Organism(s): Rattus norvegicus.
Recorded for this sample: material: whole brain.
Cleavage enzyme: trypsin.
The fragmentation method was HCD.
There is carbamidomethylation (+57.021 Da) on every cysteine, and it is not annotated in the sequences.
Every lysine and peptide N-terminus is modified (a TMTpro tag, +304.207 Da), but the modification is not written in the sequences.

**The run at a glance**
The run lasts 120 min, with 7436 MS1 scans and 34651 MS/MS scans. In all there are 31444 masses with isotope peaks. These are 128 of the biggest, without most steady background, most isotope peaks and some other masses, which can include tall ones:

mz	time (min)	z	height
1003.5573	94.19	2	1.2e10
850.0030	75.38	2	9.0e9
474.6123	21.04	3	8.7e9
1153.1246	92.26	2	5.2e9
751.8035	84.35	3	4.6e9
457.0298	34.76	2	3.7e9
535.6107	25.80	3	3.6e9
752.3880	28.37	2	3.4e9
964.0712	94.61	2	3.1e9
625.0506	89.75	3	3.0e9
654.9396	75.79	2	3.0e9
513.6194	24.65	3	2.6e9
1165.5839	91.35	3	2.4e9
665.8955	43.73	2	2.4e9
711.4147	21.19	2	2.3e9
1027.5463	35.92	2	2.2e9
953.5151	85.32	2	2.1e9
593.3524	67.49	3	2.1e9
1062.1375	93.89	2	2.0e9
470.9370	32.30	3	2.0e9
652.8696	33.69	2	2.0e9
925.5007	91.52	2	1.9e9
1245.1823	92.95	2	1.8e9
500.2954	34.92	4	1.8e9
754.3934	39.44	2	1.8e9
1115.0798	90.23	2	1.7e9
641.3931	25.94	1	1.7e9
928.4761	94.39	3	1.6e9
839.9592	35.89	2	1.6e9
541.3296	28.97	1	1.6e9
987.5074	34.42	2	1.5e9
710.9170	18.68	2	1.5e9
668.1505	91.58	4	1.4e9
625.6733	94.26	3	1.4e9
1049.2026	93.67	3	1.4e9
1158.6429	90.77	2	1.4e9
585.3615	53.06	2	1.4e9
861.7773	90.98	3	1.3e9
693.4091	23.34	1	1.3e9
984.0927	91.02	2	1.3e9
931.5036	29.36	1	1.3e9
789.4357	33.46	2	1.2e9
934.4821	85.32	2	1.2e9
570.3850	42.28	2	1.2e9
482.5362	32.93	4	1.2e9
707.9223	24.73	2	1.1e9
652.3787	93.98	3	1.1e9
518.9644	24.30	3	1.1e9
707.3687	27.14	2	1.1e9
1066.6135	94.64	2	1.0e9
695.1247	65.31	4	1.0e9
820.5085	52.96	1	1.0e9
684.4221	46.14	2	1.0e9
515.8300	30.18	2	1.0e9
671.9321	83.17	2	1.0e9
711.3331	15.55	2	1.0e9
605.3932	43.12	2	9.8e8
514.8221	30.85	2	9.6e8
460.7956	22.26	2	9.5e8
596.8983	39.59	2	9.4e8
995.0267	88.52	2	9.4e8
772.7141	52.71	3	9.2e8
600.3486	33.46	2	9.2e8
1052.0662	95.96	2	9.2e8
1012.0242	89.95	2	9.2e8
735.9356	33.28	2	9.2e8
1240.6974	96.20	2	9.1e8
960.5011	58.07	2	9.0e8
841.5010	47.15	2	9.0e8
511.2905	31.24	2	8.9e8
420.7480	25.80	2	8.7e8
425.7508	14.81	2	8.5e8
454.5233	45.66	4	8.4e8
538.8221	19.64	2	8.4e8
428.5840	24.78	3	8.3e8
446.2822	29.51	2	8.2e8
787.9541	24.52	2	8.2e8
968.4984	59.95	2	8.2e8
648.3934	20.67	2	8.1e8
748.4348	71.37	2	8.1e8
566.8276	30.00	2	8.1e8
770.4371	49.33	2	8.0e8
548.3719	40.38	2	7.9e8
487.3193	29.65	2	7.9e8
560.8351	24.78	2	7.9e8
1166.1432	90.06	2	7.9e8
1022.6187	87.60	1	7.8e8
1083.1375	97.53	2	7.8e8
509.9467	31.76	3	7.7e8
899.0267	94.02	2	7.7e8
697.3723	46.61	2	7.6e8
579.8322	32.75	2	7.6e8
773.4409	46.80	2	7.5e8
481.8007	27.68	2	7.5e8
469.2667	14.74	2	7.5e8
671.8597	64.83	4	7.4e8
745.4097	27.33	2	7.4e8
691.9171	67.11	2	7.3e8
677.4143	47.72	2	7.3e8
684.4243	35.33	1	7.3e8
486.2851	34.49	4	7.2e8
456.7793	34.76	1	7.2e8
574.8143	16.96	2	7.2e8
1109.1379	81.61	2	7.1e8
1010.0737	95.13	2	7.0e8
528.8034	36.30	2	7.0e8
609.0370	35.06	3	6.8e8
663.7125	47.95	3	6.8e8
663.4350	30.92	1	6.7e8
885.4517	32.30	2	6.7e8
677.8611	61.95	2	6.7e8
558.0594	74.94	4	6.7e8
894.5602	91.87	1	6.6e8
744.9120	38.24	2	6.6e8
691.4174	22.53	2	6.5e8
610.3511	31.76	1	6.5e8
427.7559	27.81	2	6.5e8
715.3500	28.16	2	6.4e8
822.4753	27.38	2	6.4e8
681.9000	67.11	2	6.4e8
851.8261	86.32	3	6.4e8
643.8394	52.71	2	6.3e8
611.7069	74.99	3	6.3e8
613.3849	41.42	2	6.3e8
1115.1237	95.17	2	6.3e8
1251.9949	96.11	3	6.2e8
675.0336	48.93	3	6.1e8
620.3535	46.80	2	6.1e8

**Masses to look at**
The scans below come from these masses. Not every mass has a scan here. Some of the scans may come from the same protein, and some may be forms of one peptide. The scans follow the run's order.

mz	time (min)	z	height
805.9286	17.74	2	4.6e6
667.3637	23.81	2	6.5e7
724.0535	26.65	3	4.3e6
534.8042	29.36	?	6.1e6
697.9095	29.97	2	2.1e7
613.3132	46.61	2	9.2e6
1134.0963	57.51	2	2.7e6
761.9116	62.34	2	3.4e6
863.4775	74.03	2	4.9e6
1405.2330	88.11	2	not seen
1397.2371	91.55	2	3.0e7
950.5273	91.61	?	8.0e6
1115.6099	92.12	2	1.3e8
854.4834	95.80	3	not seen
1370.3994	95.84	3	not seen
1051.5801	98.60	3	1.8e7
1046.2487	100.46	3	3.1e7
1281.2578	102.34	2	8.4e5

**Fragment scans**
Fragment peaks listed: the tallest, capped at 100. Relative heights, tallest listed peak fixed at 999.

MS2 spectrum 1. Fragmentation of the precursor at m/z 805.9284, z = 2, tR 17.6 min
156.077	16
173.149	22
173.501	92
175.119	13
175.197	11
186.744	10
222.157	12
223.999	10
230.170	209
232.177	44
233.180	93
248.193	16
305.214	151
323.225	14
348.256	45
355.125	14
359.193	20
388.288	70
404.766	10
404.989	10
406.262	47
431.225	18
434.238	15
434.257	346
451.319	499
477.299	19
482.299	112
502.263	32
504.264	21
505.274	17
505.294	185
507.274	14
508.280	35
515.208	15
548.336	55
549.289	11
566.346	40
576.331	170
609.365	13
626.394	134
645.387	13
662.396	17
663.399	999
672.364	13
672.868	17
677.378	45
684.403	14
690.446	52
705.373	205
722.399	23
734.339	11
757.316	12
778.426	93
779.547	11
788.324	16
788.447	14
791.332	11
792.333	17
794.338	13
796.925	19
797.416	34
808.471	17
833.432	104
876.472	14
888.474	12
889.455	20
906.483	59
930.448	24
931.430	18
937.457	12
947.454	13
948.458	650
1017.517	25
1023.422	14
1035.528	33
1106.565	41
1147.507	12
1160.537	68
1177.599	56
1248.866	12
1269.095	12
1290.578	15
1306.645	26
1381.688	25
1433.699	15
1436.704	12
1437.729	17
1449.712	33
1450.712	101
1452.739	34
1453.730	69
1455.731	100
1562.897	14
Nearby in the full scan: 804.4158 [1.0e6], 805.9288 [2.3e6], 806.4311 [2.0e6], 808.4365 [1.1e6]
Suggested sequence: EAAEQDPDK
Reliability: high
Labelled peaks:
- 663.399: y(3)
- 948.458: b(6)
- 451.319: y(1)
- 434.257: b(1)
- 705.373: b(4)
- 505.294: b(2)
- 576.331: b(3)
- 305.214: whole tag
- 833.432: b(5)
- 778.426: y(4)
- 1160.537: b(8)
- 906.483: y(5)
- 1177.599: y(8)
- 548.336: a(3)
- 406.262: a(1)
- 677.378: a(4)
- 1106.565: y(7)
- 566.346: y(2)
- 797.416: prec-NH3++
- 1035.528: y(6)
- 1017.517: y(6)-H2O
- 930.448: b(6)-H2O
- 889.455: y(5)-NH3
- 796.925: prec-H2O++
- 477.299: a(2)
- 931.430: b(6)-NH3
- 645.387: y(3)-H2O
- 888.474: y(5)-H2O

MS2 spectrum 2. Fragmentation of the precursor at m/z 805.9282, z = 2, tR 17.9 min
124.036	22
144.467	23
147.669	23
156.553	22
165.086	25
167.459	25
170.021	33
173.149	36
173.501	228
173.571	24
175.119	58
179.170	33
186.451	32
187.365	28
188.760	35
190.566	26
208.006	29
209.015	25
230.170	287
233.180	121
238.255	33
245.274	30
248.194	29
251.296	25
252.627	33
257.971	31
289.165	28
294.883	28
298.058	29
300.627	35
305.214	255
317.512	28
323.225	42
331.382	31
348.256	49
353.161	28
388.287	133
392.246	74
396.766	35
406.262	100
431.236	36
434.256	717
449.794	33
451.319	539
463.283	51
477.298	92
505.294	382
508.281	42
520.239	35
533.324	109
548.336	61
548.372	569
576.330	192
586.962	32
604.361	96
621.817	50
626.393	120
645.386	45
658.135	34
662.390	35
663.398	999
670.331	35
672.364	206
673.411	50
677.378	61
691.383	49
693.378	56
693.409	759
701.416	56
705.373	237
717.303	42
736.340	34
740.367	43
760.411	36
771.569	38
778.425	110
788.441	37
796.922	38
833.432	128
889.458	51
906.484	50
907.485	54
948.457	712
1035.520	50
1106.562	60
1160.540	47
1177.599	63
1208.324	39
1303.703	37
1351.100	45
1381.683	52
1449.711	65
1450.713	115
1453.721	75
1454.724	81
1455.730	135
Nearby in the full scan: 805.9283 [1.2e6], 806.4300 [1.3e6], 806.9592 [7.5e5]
The same precursor as scan 1 and at about the same time. Shared peaks include scan 1's b(8), y(1), y(3), y(4), y(5), y(6), y(7) and y(8).
Suggested sequence: EAAEQDPDK
Reliability: high
Labelled peaks:
- 663.398: y(3)
- 434.256: b(1)
- 948.457: b(6)
- 451.319: y(1)
- 505.294: b(2)
- 305.214: whole tag
- 705.373: b(4)
- 576.330: b(3)
- 833.432: b(5)
- 778.425: y(4)
- 406.262: a(1)
- 477.298: a(2)
- 1177.599: y(8)
- 548.336: a(3)
- 677.378: a(4)
- 1106.562: y(7)
- 907.485: y(5) isotope
- 889.458: y(5)-NH3
- 1035.520: y(6)
- 906.484: y(5)
- 1160.540: b(8)
- 645.386: y(3)-H2O
- 796.922: prec-H2O++
- 760.411: y(4)-H2O

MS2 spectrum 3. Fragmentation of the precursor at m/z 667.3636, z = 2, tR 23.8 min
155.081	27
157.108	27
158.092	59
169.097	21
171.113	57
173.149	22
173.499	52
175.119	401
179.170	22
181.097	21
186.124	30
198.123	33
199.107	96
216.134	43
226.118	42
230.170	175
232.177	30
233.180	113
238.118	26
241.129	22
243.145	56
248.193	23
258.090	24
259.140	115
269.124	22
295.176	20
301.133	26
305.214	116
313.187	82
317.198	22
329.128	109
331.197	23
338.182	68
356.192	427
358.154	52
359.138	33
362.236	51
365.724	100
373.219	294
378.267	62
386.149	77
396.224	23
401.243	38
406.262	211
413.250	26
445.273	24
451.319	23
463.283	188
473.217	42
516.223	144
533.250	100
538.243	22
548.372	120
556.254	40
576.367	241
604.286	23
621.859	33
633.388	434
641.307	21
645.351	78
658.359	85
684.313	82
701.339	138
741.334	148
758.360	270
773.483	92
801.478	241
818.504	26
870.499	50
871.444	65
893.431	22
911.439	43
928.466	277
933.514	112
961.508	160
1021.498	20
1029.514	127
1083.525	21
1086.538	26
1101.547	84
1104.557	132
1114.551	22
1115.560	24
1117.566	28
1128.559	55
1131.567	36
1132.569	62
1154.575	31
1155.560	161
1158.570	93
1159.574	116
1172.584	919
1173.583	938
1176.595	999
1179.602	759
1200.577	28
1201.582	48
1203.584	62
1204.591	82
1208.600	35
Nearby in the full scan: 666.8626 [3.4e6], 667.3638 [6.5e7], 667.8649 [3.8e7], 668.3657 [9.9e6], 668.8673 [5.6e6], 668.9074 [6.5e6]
Suggested sequence: GTLGPM[+15.9949]GAPGR
Reliability: high
Labelled peaks:
- 633.388: b(4)
- 175.119: y(1)
- 758.360: y(8)
- 576.367: b(3)
- 463.283: b(2)
- 741.334: y(8)-NH3
- 701.339: y(7)
- 548.372: a(3)
- 305.214: whole tag
- 658.359: prec-H2O++
- 684.313: y(7)-NH3
- 871.444: y(9)
- 158.092: y(1)-NH3
- 362.236: b(1)
- 870.499: b(7)-CH4SO
- 157.108: y(1)-H2O
- 445.273: b(2)-H2O
- 604.286: y(6)

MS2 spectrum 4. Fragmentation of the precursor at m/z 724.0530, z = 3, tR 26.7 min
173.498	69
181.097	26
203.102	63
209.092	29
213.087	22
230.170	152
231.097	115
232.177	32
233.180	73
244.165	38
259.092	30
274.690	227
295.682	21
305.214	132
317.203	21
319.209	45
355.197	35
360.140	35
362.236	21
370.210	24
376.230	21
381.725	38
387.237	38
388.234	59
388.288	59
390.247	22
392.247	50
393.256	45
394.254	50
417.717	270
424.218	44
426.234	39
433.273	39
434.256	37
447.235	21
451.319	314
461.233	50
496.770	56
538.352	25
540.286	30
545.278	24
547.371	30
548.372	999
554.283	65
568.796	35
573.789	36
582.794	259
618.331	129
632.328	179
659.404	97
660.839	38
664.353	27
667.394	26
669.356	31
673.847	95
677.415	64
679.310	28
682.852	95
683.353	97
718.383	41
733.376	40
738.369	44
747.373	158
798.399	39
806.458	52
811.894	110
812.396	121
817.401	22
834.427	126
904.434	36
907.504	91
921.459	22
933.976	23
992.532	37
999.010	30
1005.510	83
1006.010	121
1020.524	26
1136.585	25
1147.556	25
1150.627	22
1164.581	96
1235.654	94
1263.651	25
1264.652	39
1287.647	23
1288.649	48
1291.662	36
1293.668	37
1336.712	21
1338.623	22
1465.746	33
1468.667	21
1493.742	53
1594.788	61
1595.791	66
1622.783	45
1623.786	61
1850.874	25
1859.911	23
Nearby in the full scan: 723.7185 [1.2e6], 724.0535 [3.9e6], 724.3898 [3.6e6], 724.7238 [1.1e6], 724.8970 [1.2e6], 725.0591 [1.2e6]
Suggested sequence: EREDSVSGVTEEPK
Reliability: high
Labelled peaks:
- 548.372: y(2)
- 451.319: y(1)
- 417.717: b(4)++
- 582.794: b(8)++
- 274.690: y(2)++
- 632.328: b(9)++
- 747.373: b(11)++
- 305.214: whole tag
- 834.427: b(4)
- 812.396: b(12)++ isotope
- 231.097: TE internal
- 811.894: b(12)++
- 659.404: y(3)-H2O
- 683.353: b(10)++ isotope
- 1164.581: b(8)
- 673.847: b(10)-H2O++
- 682.852: b(10)++
- 1235.654: a(9)
- 907.504: y(5)
- 1595.791: a(12) isotope
- 554.283: b(7)++
- 677.415: y(3)
- 203.102: TE-CO internal
- 1623.786: b(12) isotope
- 1594.788: a(12)
- 1493.742: b(11)
- 806.458: y(4)
- 461.233: b(5)++
- 1622.783: b(12)
- 738.369: b(11)-H2O++
- 718.383: prec-NH3+++
- 434.256: b(1)
- 992.532: a(6)
- 904.434: b(5)-NH3
- 573.789: b(8)-H2O++
- 360.140: TEE internal
- 1465.746: a(11)
- 259.092: EE internal
- 1020.524: b(6)
- 1147.556: b(8)-NH3
- 1136.585: a(8)
- 1263.651: b(9)
- 545.278: b(7)-H2O++
- 817.401: b(4)-NH3
- 213.087: TE-H2O internal
- 921.459: b(5)
- 1150.627: y(8)
- 295.682: b(2)++

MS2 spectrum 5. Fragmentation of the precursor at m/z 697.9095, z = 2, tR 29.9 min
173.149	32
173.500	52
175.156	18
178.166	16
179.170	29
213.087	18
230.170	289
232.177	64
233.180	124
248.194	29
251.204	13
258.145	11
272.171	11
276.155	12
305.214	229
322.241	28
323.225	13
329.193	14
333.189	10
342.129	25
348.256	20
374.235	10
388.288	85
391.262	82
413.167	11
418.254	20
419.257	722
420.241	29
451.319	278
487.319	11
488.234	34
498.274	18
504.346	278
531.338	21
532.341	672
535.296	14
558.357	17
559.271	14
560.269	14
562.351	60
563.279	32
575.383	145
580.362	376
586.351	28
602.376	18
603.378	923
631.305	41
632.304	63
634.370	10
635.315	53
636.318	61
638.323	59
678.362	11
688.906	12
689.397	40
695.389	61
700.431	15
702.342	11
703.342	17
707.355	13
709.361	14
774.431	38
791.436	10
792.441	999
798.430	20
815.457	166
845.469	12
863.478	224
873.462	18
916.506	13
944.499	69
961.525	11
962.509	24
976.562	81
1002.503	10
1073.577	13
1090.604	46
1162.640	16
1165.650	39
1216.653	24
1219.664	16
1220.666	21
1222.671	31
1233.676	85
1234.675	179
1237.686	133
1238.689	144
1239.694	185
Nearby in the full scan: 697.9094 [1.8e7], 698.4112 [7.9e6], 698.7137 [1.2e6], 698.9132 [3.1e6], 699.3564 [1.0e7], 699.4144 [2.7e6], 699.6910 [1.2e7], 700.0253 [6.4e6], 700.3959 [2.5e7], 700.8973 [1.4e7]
Suggested sequence: NLAPDEK
Reliability: high
Labelled peaks:
- 792.441: y(4)
- 603.378: b(3)
- 419.257: b(1)
- 532.341: b(2)
- 580.362: y(2)
- 504.346: a(2)
- 451.319: y(1)
- 305.214: whole tag
- 863.478: y(5)
- 815.457: b(5)
- 575.383: a(3)
- 391.262: a(1)
- 976.562: y(6)
- 944.499: b(6)
- 695.389: y(3)
- 562.351: y(2)-H2O
- 689.397: prec-NH3++
- 774.431: y(4)-H2O
- 586.351: b(3)-NH3
- 342.129: PDE internal
- 798.430: b(5)-NH3
- 213.087: PD internal
- 700.431: b(4)
- 916.506: a(6)
- 688.906: prec-H2O++
- 845.469: y(5)-H2O
- 678.362: y(3)-NH3
- 413.167: APDE internal

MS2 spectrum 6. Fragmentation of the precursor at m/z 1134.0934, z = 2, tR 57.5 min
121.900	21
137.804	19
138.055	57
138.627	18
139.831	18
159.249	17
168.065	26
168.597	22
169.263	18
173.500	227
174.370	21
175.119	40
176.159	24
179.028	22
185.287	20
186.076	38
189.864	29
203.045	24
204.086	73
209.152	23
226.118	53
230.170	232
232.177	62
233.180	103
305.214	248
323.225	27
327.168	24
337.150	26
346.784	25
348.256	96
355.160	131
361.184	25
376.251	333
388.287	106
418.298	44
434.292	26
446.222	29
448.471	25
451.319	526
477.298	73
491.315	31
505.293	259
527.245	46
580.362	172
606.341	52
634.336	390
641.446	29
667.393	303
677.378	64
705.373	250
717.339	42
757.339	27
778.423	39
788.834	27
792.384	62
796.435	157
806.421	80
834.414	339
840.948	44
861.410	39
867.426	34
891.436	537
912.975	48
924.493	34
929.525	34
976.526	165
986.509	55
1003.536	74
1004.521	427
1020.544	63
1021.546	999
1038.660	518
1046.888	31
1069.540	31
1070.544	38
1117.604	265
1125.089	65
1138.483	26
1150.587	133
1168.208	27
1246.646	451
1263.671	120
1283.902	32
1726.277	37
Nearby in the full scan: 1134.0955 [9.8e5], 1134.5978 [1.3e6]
Suggested sequence: AEEAEGILEPQESEK
Reliability: high
Labelled peaks:
- 1021.546: y(6)
- 891.436: b(6)
- 451.319: y(1)
- 1246.646: b(9)
- 1004.521: b(7)
- 634.336: b(3)
- 834.414: b(5)
- 376.251: b(1)
- 667.393: y(3)
- 1117.604: b(8)
- 505.293: b(2)
- 705.373: b(4)
- 305.214: whole tag
- 580.362: y(2)
- 976.526: a(7)
- 796.435: y(4)
- 1150.587: y(7)
- 355.160: EPQ internal
- 1263.671: y(8)
- 348.256: a(1)
- 806.421: a(5)
- 1003.536: y(6)-H2O
- 477.298: a(2)
- 1125.089: prec-H2O++
- 677.378: a(4)
- 986.509: b(7)-H2O
- 226.118: PQ internal
- 606.341: a(3)
- 778.423: y(4)-H2O
- 924.493: y(5)
- 434.292: y(1)-NH3
- 337.150: EPQ-H2O internal

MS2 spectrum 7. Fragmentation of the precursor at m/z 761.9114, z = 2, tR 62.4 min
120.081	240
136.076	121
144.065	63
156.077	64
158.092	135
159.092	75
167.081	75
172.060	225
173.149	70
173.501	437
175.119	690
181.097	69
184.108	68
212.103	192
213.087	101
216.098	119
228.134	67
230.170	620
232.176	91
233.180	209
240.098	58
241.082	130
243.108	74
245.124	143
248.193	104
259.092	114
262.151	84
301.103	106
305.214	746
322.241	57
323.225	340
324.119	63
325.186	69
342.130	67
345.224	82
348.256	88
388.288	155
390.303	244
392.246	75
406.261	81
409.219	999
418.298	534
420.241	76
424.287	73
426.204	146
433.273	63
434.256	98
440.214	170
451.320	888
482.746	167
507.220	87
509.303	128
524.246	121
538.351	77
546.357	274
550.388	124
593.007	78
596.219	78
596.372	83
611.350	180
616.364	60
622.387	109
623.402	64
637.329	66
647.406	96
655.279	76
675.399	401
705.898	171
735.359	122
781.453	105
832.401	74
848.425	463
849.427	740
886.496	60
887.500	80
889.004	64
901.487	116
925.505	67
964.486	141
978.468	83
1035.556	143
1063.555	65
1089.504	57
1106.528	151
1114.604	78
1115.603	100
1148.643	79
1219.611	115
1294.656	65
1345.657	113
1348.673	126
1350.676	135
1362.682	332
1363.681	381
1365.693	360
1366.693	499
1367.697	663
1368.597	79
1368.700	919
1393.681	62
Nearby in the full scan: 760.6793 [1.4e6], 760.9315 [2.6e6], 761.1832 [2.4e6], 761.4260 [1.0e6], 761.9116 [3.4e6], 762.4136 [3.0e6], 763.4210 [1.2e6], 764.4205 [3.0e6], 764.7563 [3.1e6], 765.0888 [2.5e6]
Suggested sequence: LQEPNLDFSR
Reliability: high
Labelled peaks:
- 409.219: y(3)
- 305.214: whole tag
- 175.119: y(1)
- 418.298: b(1)
- 848.425: y(7)
- 675.399: b(3)
- 546.357: b(2)
- 390.303: a(1)
- 120.081: immonium F
- 440.214: PNLD internal
- 245.124: y(2)-NH3
- 158.092: y(1)-NH3
- 524.246: y(4)
- 1115.603: b(7) isotope
- 647.406: a(3)
- 507.220: y(4)-NH3
- 262.151: y(2)
- 1114.604: b(7)
- 325.186: PNL internal
- 637.329: y(5)
- 886.496: b(5)

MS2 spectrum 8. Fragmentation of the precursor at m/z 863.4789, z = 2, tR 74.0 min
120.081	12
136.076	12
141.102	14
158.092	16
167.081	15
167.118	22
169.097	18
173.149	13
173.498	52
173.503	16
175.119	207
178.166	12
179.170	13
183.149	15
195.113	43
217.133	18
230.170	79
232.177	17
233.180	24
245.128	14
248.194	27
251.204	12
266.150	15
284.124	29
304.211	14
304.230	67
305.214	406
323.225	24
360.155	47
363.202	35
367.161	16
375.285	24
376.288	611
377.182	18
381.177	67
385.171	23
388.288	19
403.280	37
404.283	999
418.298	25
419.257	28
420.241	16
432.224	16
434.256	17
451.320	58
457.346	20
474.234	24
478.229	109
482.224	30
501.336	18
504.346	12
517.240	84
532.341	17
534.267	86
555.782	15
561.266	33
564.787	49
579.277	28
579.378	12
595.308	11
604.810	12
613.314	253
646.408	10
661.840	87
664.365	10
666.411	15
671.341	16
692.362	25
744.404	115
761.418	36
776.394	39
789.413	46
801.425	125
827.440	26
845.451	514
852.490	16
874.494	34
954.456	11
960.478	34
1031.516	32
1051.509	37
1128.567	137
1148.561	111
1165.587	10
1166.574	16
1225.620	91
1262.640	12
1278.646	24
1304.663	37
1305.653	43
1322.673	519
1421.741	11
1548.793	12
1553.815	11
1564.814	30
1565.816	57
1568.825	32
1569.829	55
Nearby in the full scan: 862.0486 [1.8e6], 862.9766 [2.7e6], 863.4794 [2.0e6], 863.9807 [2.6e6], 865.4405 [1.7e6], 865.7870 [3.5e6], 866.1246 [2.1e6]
Suggested sequence: VPPPADTPLPFDR
Reliability: high
Labelled peaks:
- 404.283: b(1)
- 376.288: a(1)
- 1322.673: y(12)
- 845.451: y(7)
- 305.214: whole tag
- 613.314: y(11)++
- 175.119: y(1)
- 1128.567: y(10)
- 744.404: y(6)
- 478.229: PPPAD internal
- 1225.620: y(11)
- 661.840: y(12)++
- 534.267: y(4)
- 517.240: y(4)-NH3
- 381.177: PPAD internal
- 564.787: y(10)++
- 360.155: PFD internal
- 195.113: PP internal
- 1305.653: y(12)-NH3
- 1304.663: y(12)-H2O
- 363.202: PPPA internal
- 960.478: y(8)
- 1031.516: y(9)
- 482.224: PPADT internal
- 284.124: PAD internal
- 579.277: PPPADT internal
- 827.440: y(7)-H2O
- 385.171: PADT internal
- 167.118: PP-CO internal
- 217.133: PF-CO internal
- 501.336: b(2)
- 169.097: PA internal
- 158.092: y(1)-NH3
- 266.150: PPA internal
- 555.782: y(10)-H2O++
- 141.102: PA-CO internal
- 245.128: PF internal
- 120.081: immonium F
- 595.308: PADTPL internal

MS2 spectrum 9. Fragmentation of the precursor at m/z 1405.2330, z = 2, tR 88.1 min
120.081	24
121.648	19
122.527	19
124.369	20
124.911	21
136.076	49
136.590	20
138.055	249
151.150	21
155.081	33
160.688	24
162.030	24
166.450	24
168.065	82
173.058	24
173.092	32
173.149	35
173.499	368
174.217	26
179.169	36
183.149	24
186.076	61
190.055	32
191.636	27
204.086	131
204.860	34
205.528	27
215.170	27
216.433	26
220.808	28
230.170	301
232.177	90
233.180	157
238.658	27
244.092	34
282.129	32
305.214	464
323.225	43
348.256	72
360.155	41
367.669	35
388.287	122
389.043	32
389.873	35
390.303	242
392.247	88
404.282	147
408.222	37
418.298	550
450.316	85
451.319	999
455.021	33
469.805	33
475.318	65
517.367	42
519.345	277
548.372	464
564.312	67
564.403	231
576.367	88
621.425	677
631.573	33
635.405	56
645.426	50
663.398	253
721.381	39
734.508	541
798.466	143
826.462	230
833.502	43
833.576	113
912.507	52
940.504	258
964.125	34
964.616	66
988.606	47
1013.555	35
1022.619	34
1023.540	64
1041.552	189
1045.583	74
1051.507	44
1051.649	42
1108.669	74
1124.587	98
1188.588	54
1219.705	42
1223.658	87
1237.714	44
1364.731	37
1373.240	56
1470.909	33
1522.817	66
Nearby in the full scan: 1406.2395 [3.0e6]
Suggested sequence: LTGSYNTM[+15.9949]VGNNEGSMVLGLK
Reliability: high
Labelled peaks:
- 451.319: y(1)
- 621.425: y(3)
- 418.298: b(1)
- 734.508: y(4)
- 548.372: a(3)
- 305.214: whole tag
- 519.345: b(2)
- 940.504: b(6)
- 663.398: b(4)
- 390.303: a(1)
- 564.403: y(2)
- 826.462: b(5)
- 1041.552: b(7)
- 798.466: a(5)
- 833.576: y(5)
- 1124.587: b(8)-CH4SO
- 576.367: b(3)
- 1223.658: b(9)-CH4SO
- 1108.669: y(8)
- 964.616: y(6)
- 1522.817: y(12)
- 1023.540: b(7)-H2O
- 1373.240: prec-CH4SO++
- 635.405: a(4)
- 1188.588: b(8)
- 912.507: a(6)
- 136.076: immonium Y
- 1237.714: y(9)
- 1051.649: y(7)
- 1219.705: y(9)-H2O
- 1013.555: a(7)
- 244.092: NE internal

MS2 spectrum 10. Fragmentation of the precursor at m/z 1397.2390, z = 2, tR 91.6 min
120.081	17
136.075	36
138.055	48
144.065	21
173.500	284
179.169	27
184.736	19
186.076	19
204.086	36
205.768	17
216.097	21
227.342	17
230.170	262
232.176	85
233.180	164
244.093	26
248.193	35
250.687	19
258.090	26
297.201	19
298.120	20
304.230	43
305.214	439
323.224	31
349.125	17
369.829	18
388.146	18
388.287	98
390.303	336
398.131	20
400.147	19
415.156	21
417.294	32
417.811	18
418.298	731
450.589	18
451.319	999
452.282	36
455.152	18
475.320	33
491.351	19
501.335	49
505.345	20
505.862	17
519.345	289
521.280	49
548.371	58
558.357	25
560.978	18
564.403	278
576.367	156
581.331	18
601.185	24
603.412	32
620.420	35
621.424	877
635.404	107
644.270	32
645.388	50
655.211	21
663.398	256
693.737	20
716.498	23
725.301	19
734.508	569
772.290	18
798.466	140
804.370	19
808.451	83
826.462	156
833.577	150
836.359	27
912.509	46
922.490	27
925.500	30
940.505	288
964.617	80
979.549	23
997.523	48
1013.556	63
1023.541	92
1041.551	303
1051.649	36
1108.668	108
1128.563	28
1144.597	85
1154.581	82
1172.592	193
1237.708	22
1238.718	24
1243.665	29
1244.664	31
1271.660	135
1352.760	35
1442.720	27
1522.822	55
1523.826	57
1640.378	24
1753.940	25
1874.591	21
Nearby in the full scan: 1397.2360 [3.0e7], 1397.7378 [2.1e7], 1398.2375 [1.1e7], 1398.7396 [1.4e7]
Compared with scan 9, this peptide measures about 15.99 Da lighter. Recurring here: that scan's y(3), y(4), y(5), y(6), y(7), y(8), y(9) and y(12). Shifted by that mass: scan 9's b(8) to 1172.592.
Suggested sequence: LTGSYNTMVGNNEGSMVLGLK
Reliability: high
Labelled peaks:
- 451.319: y(1)
- 621.424: y(3)
- 418.298: b(1)
- 734.508: y(4)
- 305.214: whole tag
- 390.303: a(1)
- 1041.551: b(7)
- 519.345: b(2)
- 940.505: b(6)
- 564.403: y(2)
- 663.398: b(4)
- 1172.592: b(8)
- 576.367: b(3)
- 826.462: b(5)
- 833.577: y(5)
- 798.466: a(5)
- 1271.660: b(9)
- 1108.668: y(8)
- 635.404: a(4)
- 1023.541: b(7)-H2O
- 1144.597: a(8)
- 808.451: b(5)-H2O
- 1154.581: b(8)-H2O
- 964.617: y(6)
- 1013.556: a(7)
- 548.371: a(3)
- 1523.826: y(12) isotope
- 1522.822: y(12)
- 645.388: b(4)-H2O
- 501.335: b(2)-H2O
- 912.509: a(6)
- 1051.649: y(7)
- 136.075: immonium Y
- 603.412: y(3)-H2O
- 1244.664: a(9) isotope
- 1243.665: a(9)
- 1442.720: b(11)
- 922.490: b(6)-H2O
- 244.093: NE internal
- 558.357: b(3)-H2O
- 1238.718: y(9) isotope
- 716.498: y(4)-H2O
- 1237.708: y(9)
- 216.097: NT internal
- 415.156: GNNE internal
- 491.351: a(2)
- 388.146: NEGS internal

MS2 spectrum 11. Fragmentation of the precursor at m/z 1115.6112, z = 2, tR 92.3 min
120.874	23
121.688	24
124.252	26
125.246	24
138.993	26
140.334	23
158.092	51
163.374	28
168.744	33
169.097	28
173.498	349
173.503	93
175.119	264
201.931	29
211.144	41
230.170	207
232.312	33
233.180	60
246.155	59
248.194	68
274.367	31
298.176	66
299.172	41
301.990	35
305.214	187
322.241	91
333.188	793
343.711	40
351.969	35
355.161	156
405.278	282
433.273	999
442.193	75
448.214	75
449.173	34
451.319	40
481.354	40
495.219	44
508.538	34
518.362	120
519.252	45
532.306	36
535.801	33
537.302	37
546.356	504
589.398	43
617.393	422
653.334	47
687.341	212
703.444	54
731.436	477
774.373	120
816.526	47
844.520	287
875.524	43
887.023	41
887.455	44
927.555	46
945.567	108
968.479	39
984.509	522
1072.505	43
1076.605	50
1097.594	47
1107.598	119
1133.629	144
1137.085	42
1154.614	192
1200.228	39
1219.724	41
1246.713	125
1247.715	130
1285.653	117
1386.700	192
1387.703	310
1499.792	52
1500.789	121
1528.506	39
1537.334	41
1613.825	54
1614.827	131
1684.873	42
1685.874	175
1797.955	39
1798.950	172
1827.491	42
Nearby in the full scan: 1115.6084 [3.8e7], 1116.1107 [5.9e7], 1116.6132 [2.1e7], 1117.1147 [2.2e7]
Suggested sequence: QLANITMGLPLSPAADSAR
Reliability: high
Labelled peaks:
- 433.273: b(1)
- 333.188: y(3)
- 984.509: y(10)
- 546.356: b(2)
- 731.436: b(4)
- 617.393: b(3)
- 1387.703: y(14) isotope
- 844.520: b(5)
- 405.278: a(1)
- 175.119: y(1)
- 687.341: y(7)
- 1154.614: y(12)
- 1386.700: y(14)
- 305.214: whole tag
- 355.161: PAAD internal
- 1133.629: b(8)
- 1247.715: b(9) isotope
- 1246.713: b(9)
- 518.362: a(2)
- 774.373: y(8)
- 1285.653: y(13)
- 945.567: b(6)
- 448.214: y(4)
- 442.193: PAADS internal
- 298.176: PLS internal
- 246.155: y(2)
- 1613.825: y(16)
- 703.444: a(4)
- 1499.792: y(15)
- 158.092: y(1)-NH3
- 1076.605: b(7)
- 1097.594: y(11)
- 816.526: a(5)
- 927.555: b(6)-H2O
- 519.252: y(5)
- 887.455: y(9)
- 589.398: a(3)
- 1684.873: y(17)
- 299.172: LAN internal
- 211.144: LP internal
- 1797.955: y(18)
- 537.302: PLSPAA internal
- 169.097: PA internal

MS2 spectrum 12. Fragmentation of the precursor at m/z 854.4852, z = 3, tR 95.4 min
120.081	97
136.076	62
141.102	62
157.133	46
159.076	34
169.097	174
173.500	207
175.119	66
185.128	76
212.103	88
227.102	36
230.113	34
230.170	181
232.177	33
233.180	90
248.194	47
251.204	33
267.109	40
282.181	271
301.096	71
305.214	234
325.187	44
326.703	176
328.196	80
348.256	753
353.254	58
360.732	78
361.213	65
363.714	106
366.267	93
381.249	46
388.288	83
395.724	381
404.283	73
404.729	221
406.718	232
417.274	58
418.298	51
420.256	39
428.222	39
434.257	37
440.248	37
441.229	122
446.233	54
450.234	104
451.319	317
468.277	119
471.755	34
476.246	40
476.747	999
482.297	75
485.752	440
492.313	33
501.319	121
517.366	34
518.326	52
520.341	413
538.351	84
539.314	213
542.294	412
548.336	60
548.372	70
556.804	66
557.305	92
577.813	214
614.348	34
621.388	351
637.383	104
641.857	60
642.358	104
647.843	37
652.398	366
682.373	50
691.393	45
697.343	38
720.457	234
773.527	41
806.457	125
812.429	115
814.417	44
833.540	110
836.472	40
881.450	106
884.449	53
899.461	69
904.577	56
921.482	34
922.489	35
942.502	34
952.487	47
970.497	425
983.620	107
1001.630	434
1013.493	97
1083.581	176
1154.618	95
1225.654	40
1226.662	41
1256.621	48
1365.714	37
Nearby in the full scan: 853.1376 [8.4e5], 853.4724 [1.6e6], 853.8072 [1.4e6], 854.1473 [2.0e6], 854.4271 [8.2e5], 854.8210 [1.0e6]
Suggested sequence: YAICSALAASALPALVM[+15.9949]SK
Reliability: high
Labelled peaks:
- 1001.630: y(7)-CH4SO
- 970.497: b(6)
- 520.341: y(2)-H2O
- 652.398: b(3)
- 621.388: y(3)-CH4SO
- 451.319: y(1)
- 282.181: ALP internal
- 720.457: y(4)-CH4SO
- 305.214: whole tag
- 539.314: b(2)
- 1083.581: b(7)
- 468.277: b(1)
- 812.429: b(4)
- 833.540: y(5)-CH4SO
- 881.450: b(5)-H2O
- 1154.618: b(8)
- 212.103: AAS-H2O internal
- 538.351: y(2)
- 899.461: b(5)
- 136.076: immonium Y
- 904.577: y(6)-CH4SO
- 952.487: b(6)-H2O
- 381.249: PALV internal
- 1226.662: b(9) isotope
- 1225.654: b(9)
- 1365.714: b(11)-H2O
- 230.113: AAS internal
- 942.502: a(6)

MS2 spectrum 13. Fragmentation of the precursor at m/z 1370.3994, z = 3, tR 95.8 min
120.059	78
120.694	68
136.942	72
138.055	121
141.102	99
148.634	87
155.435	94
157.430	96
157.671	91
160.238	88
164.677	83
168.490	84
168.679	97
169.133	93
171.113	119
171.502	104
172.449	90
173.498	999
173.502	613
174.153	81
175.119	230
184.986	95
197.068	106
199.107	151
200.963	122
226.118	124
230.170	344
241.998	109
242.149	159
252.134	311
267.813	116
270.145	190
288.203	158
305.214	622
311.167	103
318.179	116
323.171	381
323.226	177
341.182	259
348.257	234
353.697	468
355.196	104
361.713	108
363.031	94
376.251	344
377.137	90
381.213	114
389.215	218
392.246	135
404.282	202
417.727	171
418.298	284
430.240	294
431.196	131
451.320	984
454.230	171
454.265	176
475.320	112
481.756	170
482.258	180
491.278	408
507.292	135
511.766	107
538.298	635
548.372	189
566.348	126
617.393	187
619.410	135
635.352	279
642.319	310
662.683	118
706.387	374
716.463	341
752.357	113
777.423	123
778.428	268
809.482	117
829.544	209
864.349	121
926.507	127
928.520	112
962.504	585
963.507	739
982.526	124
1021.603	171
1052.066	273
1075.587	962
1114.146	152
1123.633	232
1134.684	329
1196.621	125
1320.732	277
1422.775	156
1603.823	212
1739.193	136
Suggested sequence: AMQAAGQIPATALLPTMTPDGLAVTPTPVPVVGSQM[+15.9949]TR
Reliability: very low
Could also be: AMQAAGQIPATALLPTM[+15.9949]TPDGLAVTPTPVPVVGSQMTR (very low)
Too few site-determining ions to place the modification firmly.
Labelled peaks (top candidate):
- 1075.587: b(8)
- 305.214: whole tag
- 962.504: b(7)
- 706.387: b(4)
- 376.251: b(1)
- 635.352: b(3)
- 1320.732: y(13)-CH4SO
- 348.257: a(1)
- 175.119: y(1)
- 507.292: b(2)
- 926.507: y(9)-CH4SO
- 777.423: b(5)

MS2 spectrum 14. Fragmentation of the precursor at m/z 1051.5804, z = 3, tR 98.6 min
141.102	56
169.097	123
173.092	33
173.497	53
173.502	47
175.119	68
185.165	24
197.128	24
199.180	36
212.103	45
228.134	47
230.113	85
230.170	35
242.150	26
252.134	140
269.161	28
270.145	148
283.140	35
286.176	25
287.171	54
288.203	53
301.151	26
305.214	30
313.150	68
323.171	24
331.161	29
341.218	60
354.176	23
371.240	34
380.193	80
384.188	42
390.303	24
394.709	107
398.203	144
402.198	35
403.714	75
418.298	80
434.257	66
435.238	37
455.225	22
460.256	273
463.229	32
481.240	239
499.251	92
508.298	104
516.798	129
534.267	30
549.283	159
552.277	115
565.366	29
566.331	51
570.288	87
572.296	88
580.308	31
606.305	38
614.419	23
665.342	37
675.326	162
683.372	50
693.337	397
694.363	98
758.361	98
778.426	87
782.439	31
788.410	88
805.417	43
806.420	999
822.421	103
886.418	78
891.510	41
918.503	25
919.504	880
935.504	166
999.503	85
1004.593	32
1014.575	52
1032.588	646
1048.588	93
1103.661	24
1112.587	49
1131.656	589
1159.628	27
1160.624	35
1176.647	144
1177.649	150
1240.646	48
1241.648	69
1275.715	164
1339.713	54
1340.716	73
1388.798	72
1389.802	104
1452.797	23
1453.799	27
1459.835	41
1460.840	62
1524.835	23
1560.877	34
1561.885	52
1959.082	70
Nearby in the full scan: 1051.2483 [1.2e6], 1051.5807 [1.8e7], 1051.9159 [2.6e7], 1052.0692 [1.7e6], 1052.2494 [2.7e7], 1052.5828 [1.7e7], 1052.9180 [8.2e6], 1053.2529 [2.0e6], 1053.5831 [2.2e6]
Suggested sequence: EDGSIIIVPATQTAIVQLLQGEHM[+15.9949]LR
Reliability: high
Labelled peaks:
- 806.420: b(5)
- 919.504: b(6)
- 1032.588: b(7)
- 1131.656: b(8)
- 693.337: b(4)
- 935.504: y(8)-CH4SO
- 1275.715: y(11)-CH4SO
- 675.326: b(4)-H2O
- 549.283: b(2)
- 1177.649: y(10)-CH4SO isotope
- 270.145: PAT internal
- 1176.647: y(10)-CH4SO
- 398.203: PATQ internal
- 252.134: PAT-H2O internal
- 169.097: PA internal
- 508.298: y(4)-CH4SO
- 1389.802: y(12)-CH4SO isotope
- 822.421: y(7)-CH4SO
- 694.363: y(6)-CH4SO
- 758.361: y(6)
- 1048.588: y(9)-CH4SO
- 499.251: PATQT internal
- 788.410: b(5)-H2O
- 572.296: y(4)
- 778.426: a(5)
- 570.288: PATQTA internal
- 230.113: TQ internal
- 999.503: y(8)
- 886.418: y(7)
- 1340.716: y(11) isotope
- 1388.798: y(12)-CH4SO
- 1241.648: y(10) isotope
- 175.119: y(1)
- 313.150: TQT-H2O internal
- 434.257: b(1)
- 1460.840: y(13)-CH4SO isotope
- 341.218: IVQ internal
- 141.102: PA-CO internal
- 1339.713: y(11)
- 288.203: y(2)
- 1561.885: y(14)-CH4SO isotope
- 1014.575: b(7)-H2O
- 1112.587: y(9)
- 1240.646: y(10)
- 228.134: VQ internal
- 212.103: TQ-H2O internal
- 891.510: a(6)
- 1459.835: y(13)-CH4SO
- 606.305: b(3)
- 435.238: y(3)
- 665.342: a(4)
- 283.140: ATQ-H2O internal
- 402.198: ATQT internal
- 371.240: y(3)-CH4SO
- 1560.877: y(14)-CH4SO
- 173.092: AT internal
- 1004.593: a(7)
- 305.214: whole tag
- 331.161: TQT internal
- 1453.799: y(12) isotope
- 301.151: ATQ internal
- 242.150: QL internal
- 286.176: TAI internal
- 1103.661: a(8)
- 197.128: VP internal
- 1452.797: y(12)

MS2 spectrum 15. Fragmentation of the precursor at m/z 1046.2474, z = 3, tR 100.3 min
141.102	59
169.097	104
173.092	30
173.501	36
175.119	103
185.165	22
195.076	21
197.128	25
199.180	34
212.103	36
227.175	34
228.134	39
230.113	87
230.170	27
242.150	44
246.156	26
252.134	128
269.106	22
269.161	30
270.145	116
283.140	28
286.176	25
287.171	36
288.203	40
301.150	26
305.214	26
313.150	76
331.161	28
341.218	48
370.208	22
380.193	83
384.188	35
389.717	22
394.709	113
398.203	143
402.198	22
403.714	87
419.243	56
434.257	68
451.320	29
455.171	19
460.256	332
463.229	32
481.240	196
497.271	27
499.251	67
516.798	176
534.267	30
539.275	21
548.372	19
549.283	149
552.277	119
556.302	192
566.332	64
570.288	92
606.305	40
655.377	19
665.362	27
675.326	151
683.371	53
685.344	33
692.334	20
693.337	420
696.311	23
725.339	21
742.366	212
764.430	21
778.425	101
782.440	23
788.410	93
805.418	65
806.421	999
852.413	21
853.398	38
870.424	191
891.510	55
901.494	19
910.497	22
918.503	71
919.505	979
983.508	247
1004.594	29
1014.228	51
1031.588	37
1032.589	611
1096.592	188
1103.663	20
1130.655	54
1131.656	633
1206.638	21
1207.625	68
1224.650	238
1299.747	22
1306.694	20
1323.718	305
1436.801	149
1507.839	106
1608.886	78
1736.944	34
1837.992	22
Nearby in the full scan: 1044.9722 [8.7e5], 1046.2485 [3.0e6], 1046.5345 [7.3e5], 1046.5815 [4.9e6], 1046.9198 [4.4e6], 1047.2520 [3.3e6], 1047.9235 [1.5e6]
Against scan 14, the neutral mass is about 16.00 Da lighter. Shared peaks include that scan's b(3), b(4), b(5), b(6), b(7), b(8), y(1) and y(2). Shifted by that mass: that scan's y(3) to 419.243, y(4) to 556.302, y(6) to 742.366, y(7) to 870.424, y(8) to 983.508.
Suggested sequence: EDGSIIIVPATQTAIVQLLQGEHMLR
Reliability: high
Labelled peaks:
- 806.421: b(5)
- 919.505: b(6)
- 1131.656: b(8)
- 1032.589: b(7)
- 693.337: b(4)
- 1323.718: y(11)
- 983.508: y(8)
- 1224.650: y(10)
- 742.366: y(6)
- 556.302: y(4)
- 870.424: y(7)
- 1096.592: y(9)
- 675.326: b(4)-H2O
- 549.283: b(2)
- 1436.801: y(12)
- 398.203: PATQ internal
- 270.145: y(4)-NH3++
- 1507.839: y(13)
- 169.097: PA internal
- 175.119: y(1)
- 778.425: a(5)
- 788.410: b(5)-H2O
- 570.288: PATQTA internal
- 230.113: TQ internal
- 1608.886: y(14)
- 313.150: TQT-H2O internal
- 434.257: b(1)
- 1207.625: y(10)-NH3
- 499.251: PATQT internal
- 141.102: PA-CO internal
- 419.243: y(3)
- 891.510: a(6)
- 341.218: IVQ internal
- 242.150: QL internal
- 288.203: y(2)
- 606.305: b(3)
- 228.134: VQ internal
- 853.398: y(7)-NH3
- 212.103: TQ-H2O internal
- 1736.944: y(15)
- 227.175: II internal
- 199.180: II-CO internal
- 685.344: y(5)
- 173.092: AT internal
- 1004.594: a(7)
- 331.161: TQT internal
- 283.140: ATQ-H2O internal
- 301.150: ATQ internal
- 305.214: whole tag
- 286.176: TAI internal
- 197.128: VP internal
- 269.106: HM internal
- 402.198: ATQT internal
- 1299.747: b(10)
- 1837.992: y(16)
- 910.497: y(16)-H2O++
- 539.275: y(4)-NH3
- 1206.638: y(10)-H2O
- 852.413: y(7)-H2O
- 725.339: y(6)-NH3
- 1306.694: y(11)-NH3
- 1103.663: a(8)
- 455.171: GEHM internal
- 901.494: b(6)-H2O

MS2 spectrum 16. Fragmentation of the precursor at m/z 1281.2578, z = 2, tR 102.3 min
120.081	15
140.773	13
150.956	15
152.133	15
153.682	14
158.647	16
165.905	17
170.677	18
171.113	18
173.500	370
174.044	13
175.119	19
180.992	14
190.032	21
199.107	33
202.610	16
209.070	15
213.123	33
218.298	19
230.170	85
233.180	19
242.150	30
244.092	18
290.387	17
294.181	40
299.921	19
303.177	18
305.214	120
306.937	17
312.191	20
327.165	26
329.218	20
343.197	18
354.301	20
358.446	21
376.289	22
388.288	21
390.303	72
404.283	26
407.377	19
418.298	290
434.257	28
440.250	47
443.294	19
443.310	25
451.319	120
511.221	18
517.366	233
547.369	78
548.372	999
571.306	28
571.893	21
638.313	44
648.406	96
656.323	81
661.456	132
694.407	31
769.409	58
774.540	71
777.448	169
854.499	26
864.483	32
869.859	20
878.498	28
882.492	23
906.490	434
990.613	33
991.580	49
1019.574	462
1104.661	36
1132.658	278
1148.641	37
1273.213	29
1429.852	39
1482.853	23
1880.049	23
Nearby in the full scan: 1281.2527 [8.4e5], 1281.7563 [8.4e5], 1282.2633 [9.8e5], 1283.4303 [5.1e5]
Suggested sequence: LVMEELLPTLQTDLLPK
Reliability: high
Labelled peaks:
- 548.372: y(2)
- 1019.574: b(6)
- 906.490: b(5)
- 418.298: b(1)
- 1132.658: b(7)
- 517.366: b(2)
- 777.448: b(4)
- 661.456: y(3)
- 451.319: y(1)
- 305.214: whole tag
- 648.406: b(3)
- 656.323: PTLQTD internal
- 390.303: a(1)
- 774.540: y(4)
- 991.580: a(6)
- 440.250: PTLQ internal
- 294.181: LPT-H2O internal
- 1429.852: y(10)
- 1104.661: a(7)
- 199.107: PT internal
- 990.613: y(6)
- 242.150: LQ internal
- 878.498: a(5)
- 312.191: LPT internal
- 171.113: PT-CO internal
- 343.197: TLQ internal

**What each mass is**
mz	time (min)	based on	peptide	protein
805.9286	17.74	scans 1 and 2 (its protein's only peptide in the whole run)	EAAEQDPDK	Crnkl1 (rests on one peptide)
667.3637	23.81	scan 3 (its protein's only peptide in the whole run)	GTLGPM[+15.9949]GAPGR	Col27a1 (rests on one peptide)
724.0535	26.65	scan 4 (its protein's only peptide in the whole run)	EREDSVSGVTEEPK	Ahctf1 (rests on one peptide)
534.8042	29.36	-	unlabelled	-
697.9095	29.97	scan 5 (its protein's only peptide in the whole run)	NLAPDEK	Luc7l3 (rests on one peptide)
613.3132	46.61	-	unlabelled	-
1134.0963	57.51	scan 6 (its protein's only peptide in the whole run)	AEEAEGILEPQESEK	Bspry (rests on one peptide)
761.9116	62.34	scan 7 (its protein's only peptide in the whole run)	LQEPNLDFSR	Nup205 (rests on one peptide)
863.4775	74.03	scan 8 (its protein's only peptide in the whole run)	VPPPADTPLPFDR	C1qtnf5 (rests on one peptide)
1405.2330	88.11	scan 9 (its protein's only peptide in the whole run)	LTGSYNTM[+15.9949]VGNNEGSMVLGLK	Samm50 (rests on one peptide)
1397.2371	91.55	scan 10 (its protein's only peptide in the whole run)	LTGSYNTMVGNNEGSMVLGLK	Samm50 (rests on one peptide)
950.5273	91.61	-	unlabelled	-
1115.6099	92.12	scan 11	QLANITMGLPLSPAADSAR	Wdr7
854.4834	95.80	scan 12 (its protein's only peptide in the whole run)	YAICSALAASALPALVM[+15.9949]SK	Rpl4 (rests on one peptide)
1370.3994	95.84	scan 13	AMQAAGQIPATALLPTMTPDGLAVTPTPVPVVGSQM[+15.9949]TR (only a guess)	U2af2, if the peptide is right
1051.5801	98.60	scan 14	EDGSIIIVPATQTAIVQLLQGEHM[+15.9949]LR	Wdr7
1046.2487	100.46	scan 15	EDGSIIIVPATQTAIVQLLQGEHMLR	Wdr7
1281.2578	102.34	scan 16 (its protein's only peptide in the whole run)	LVMEELLPTLQTDLLPK	Niban1 (rests on one peptide)

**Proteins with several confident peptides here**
- Scans 11, 14 and 15: 2 peptides of WD repeat-containing protein 7 (Wdr7, Q9ERH3). These scans cover residues 426-451 and 1233-1251 of its 1488 residues.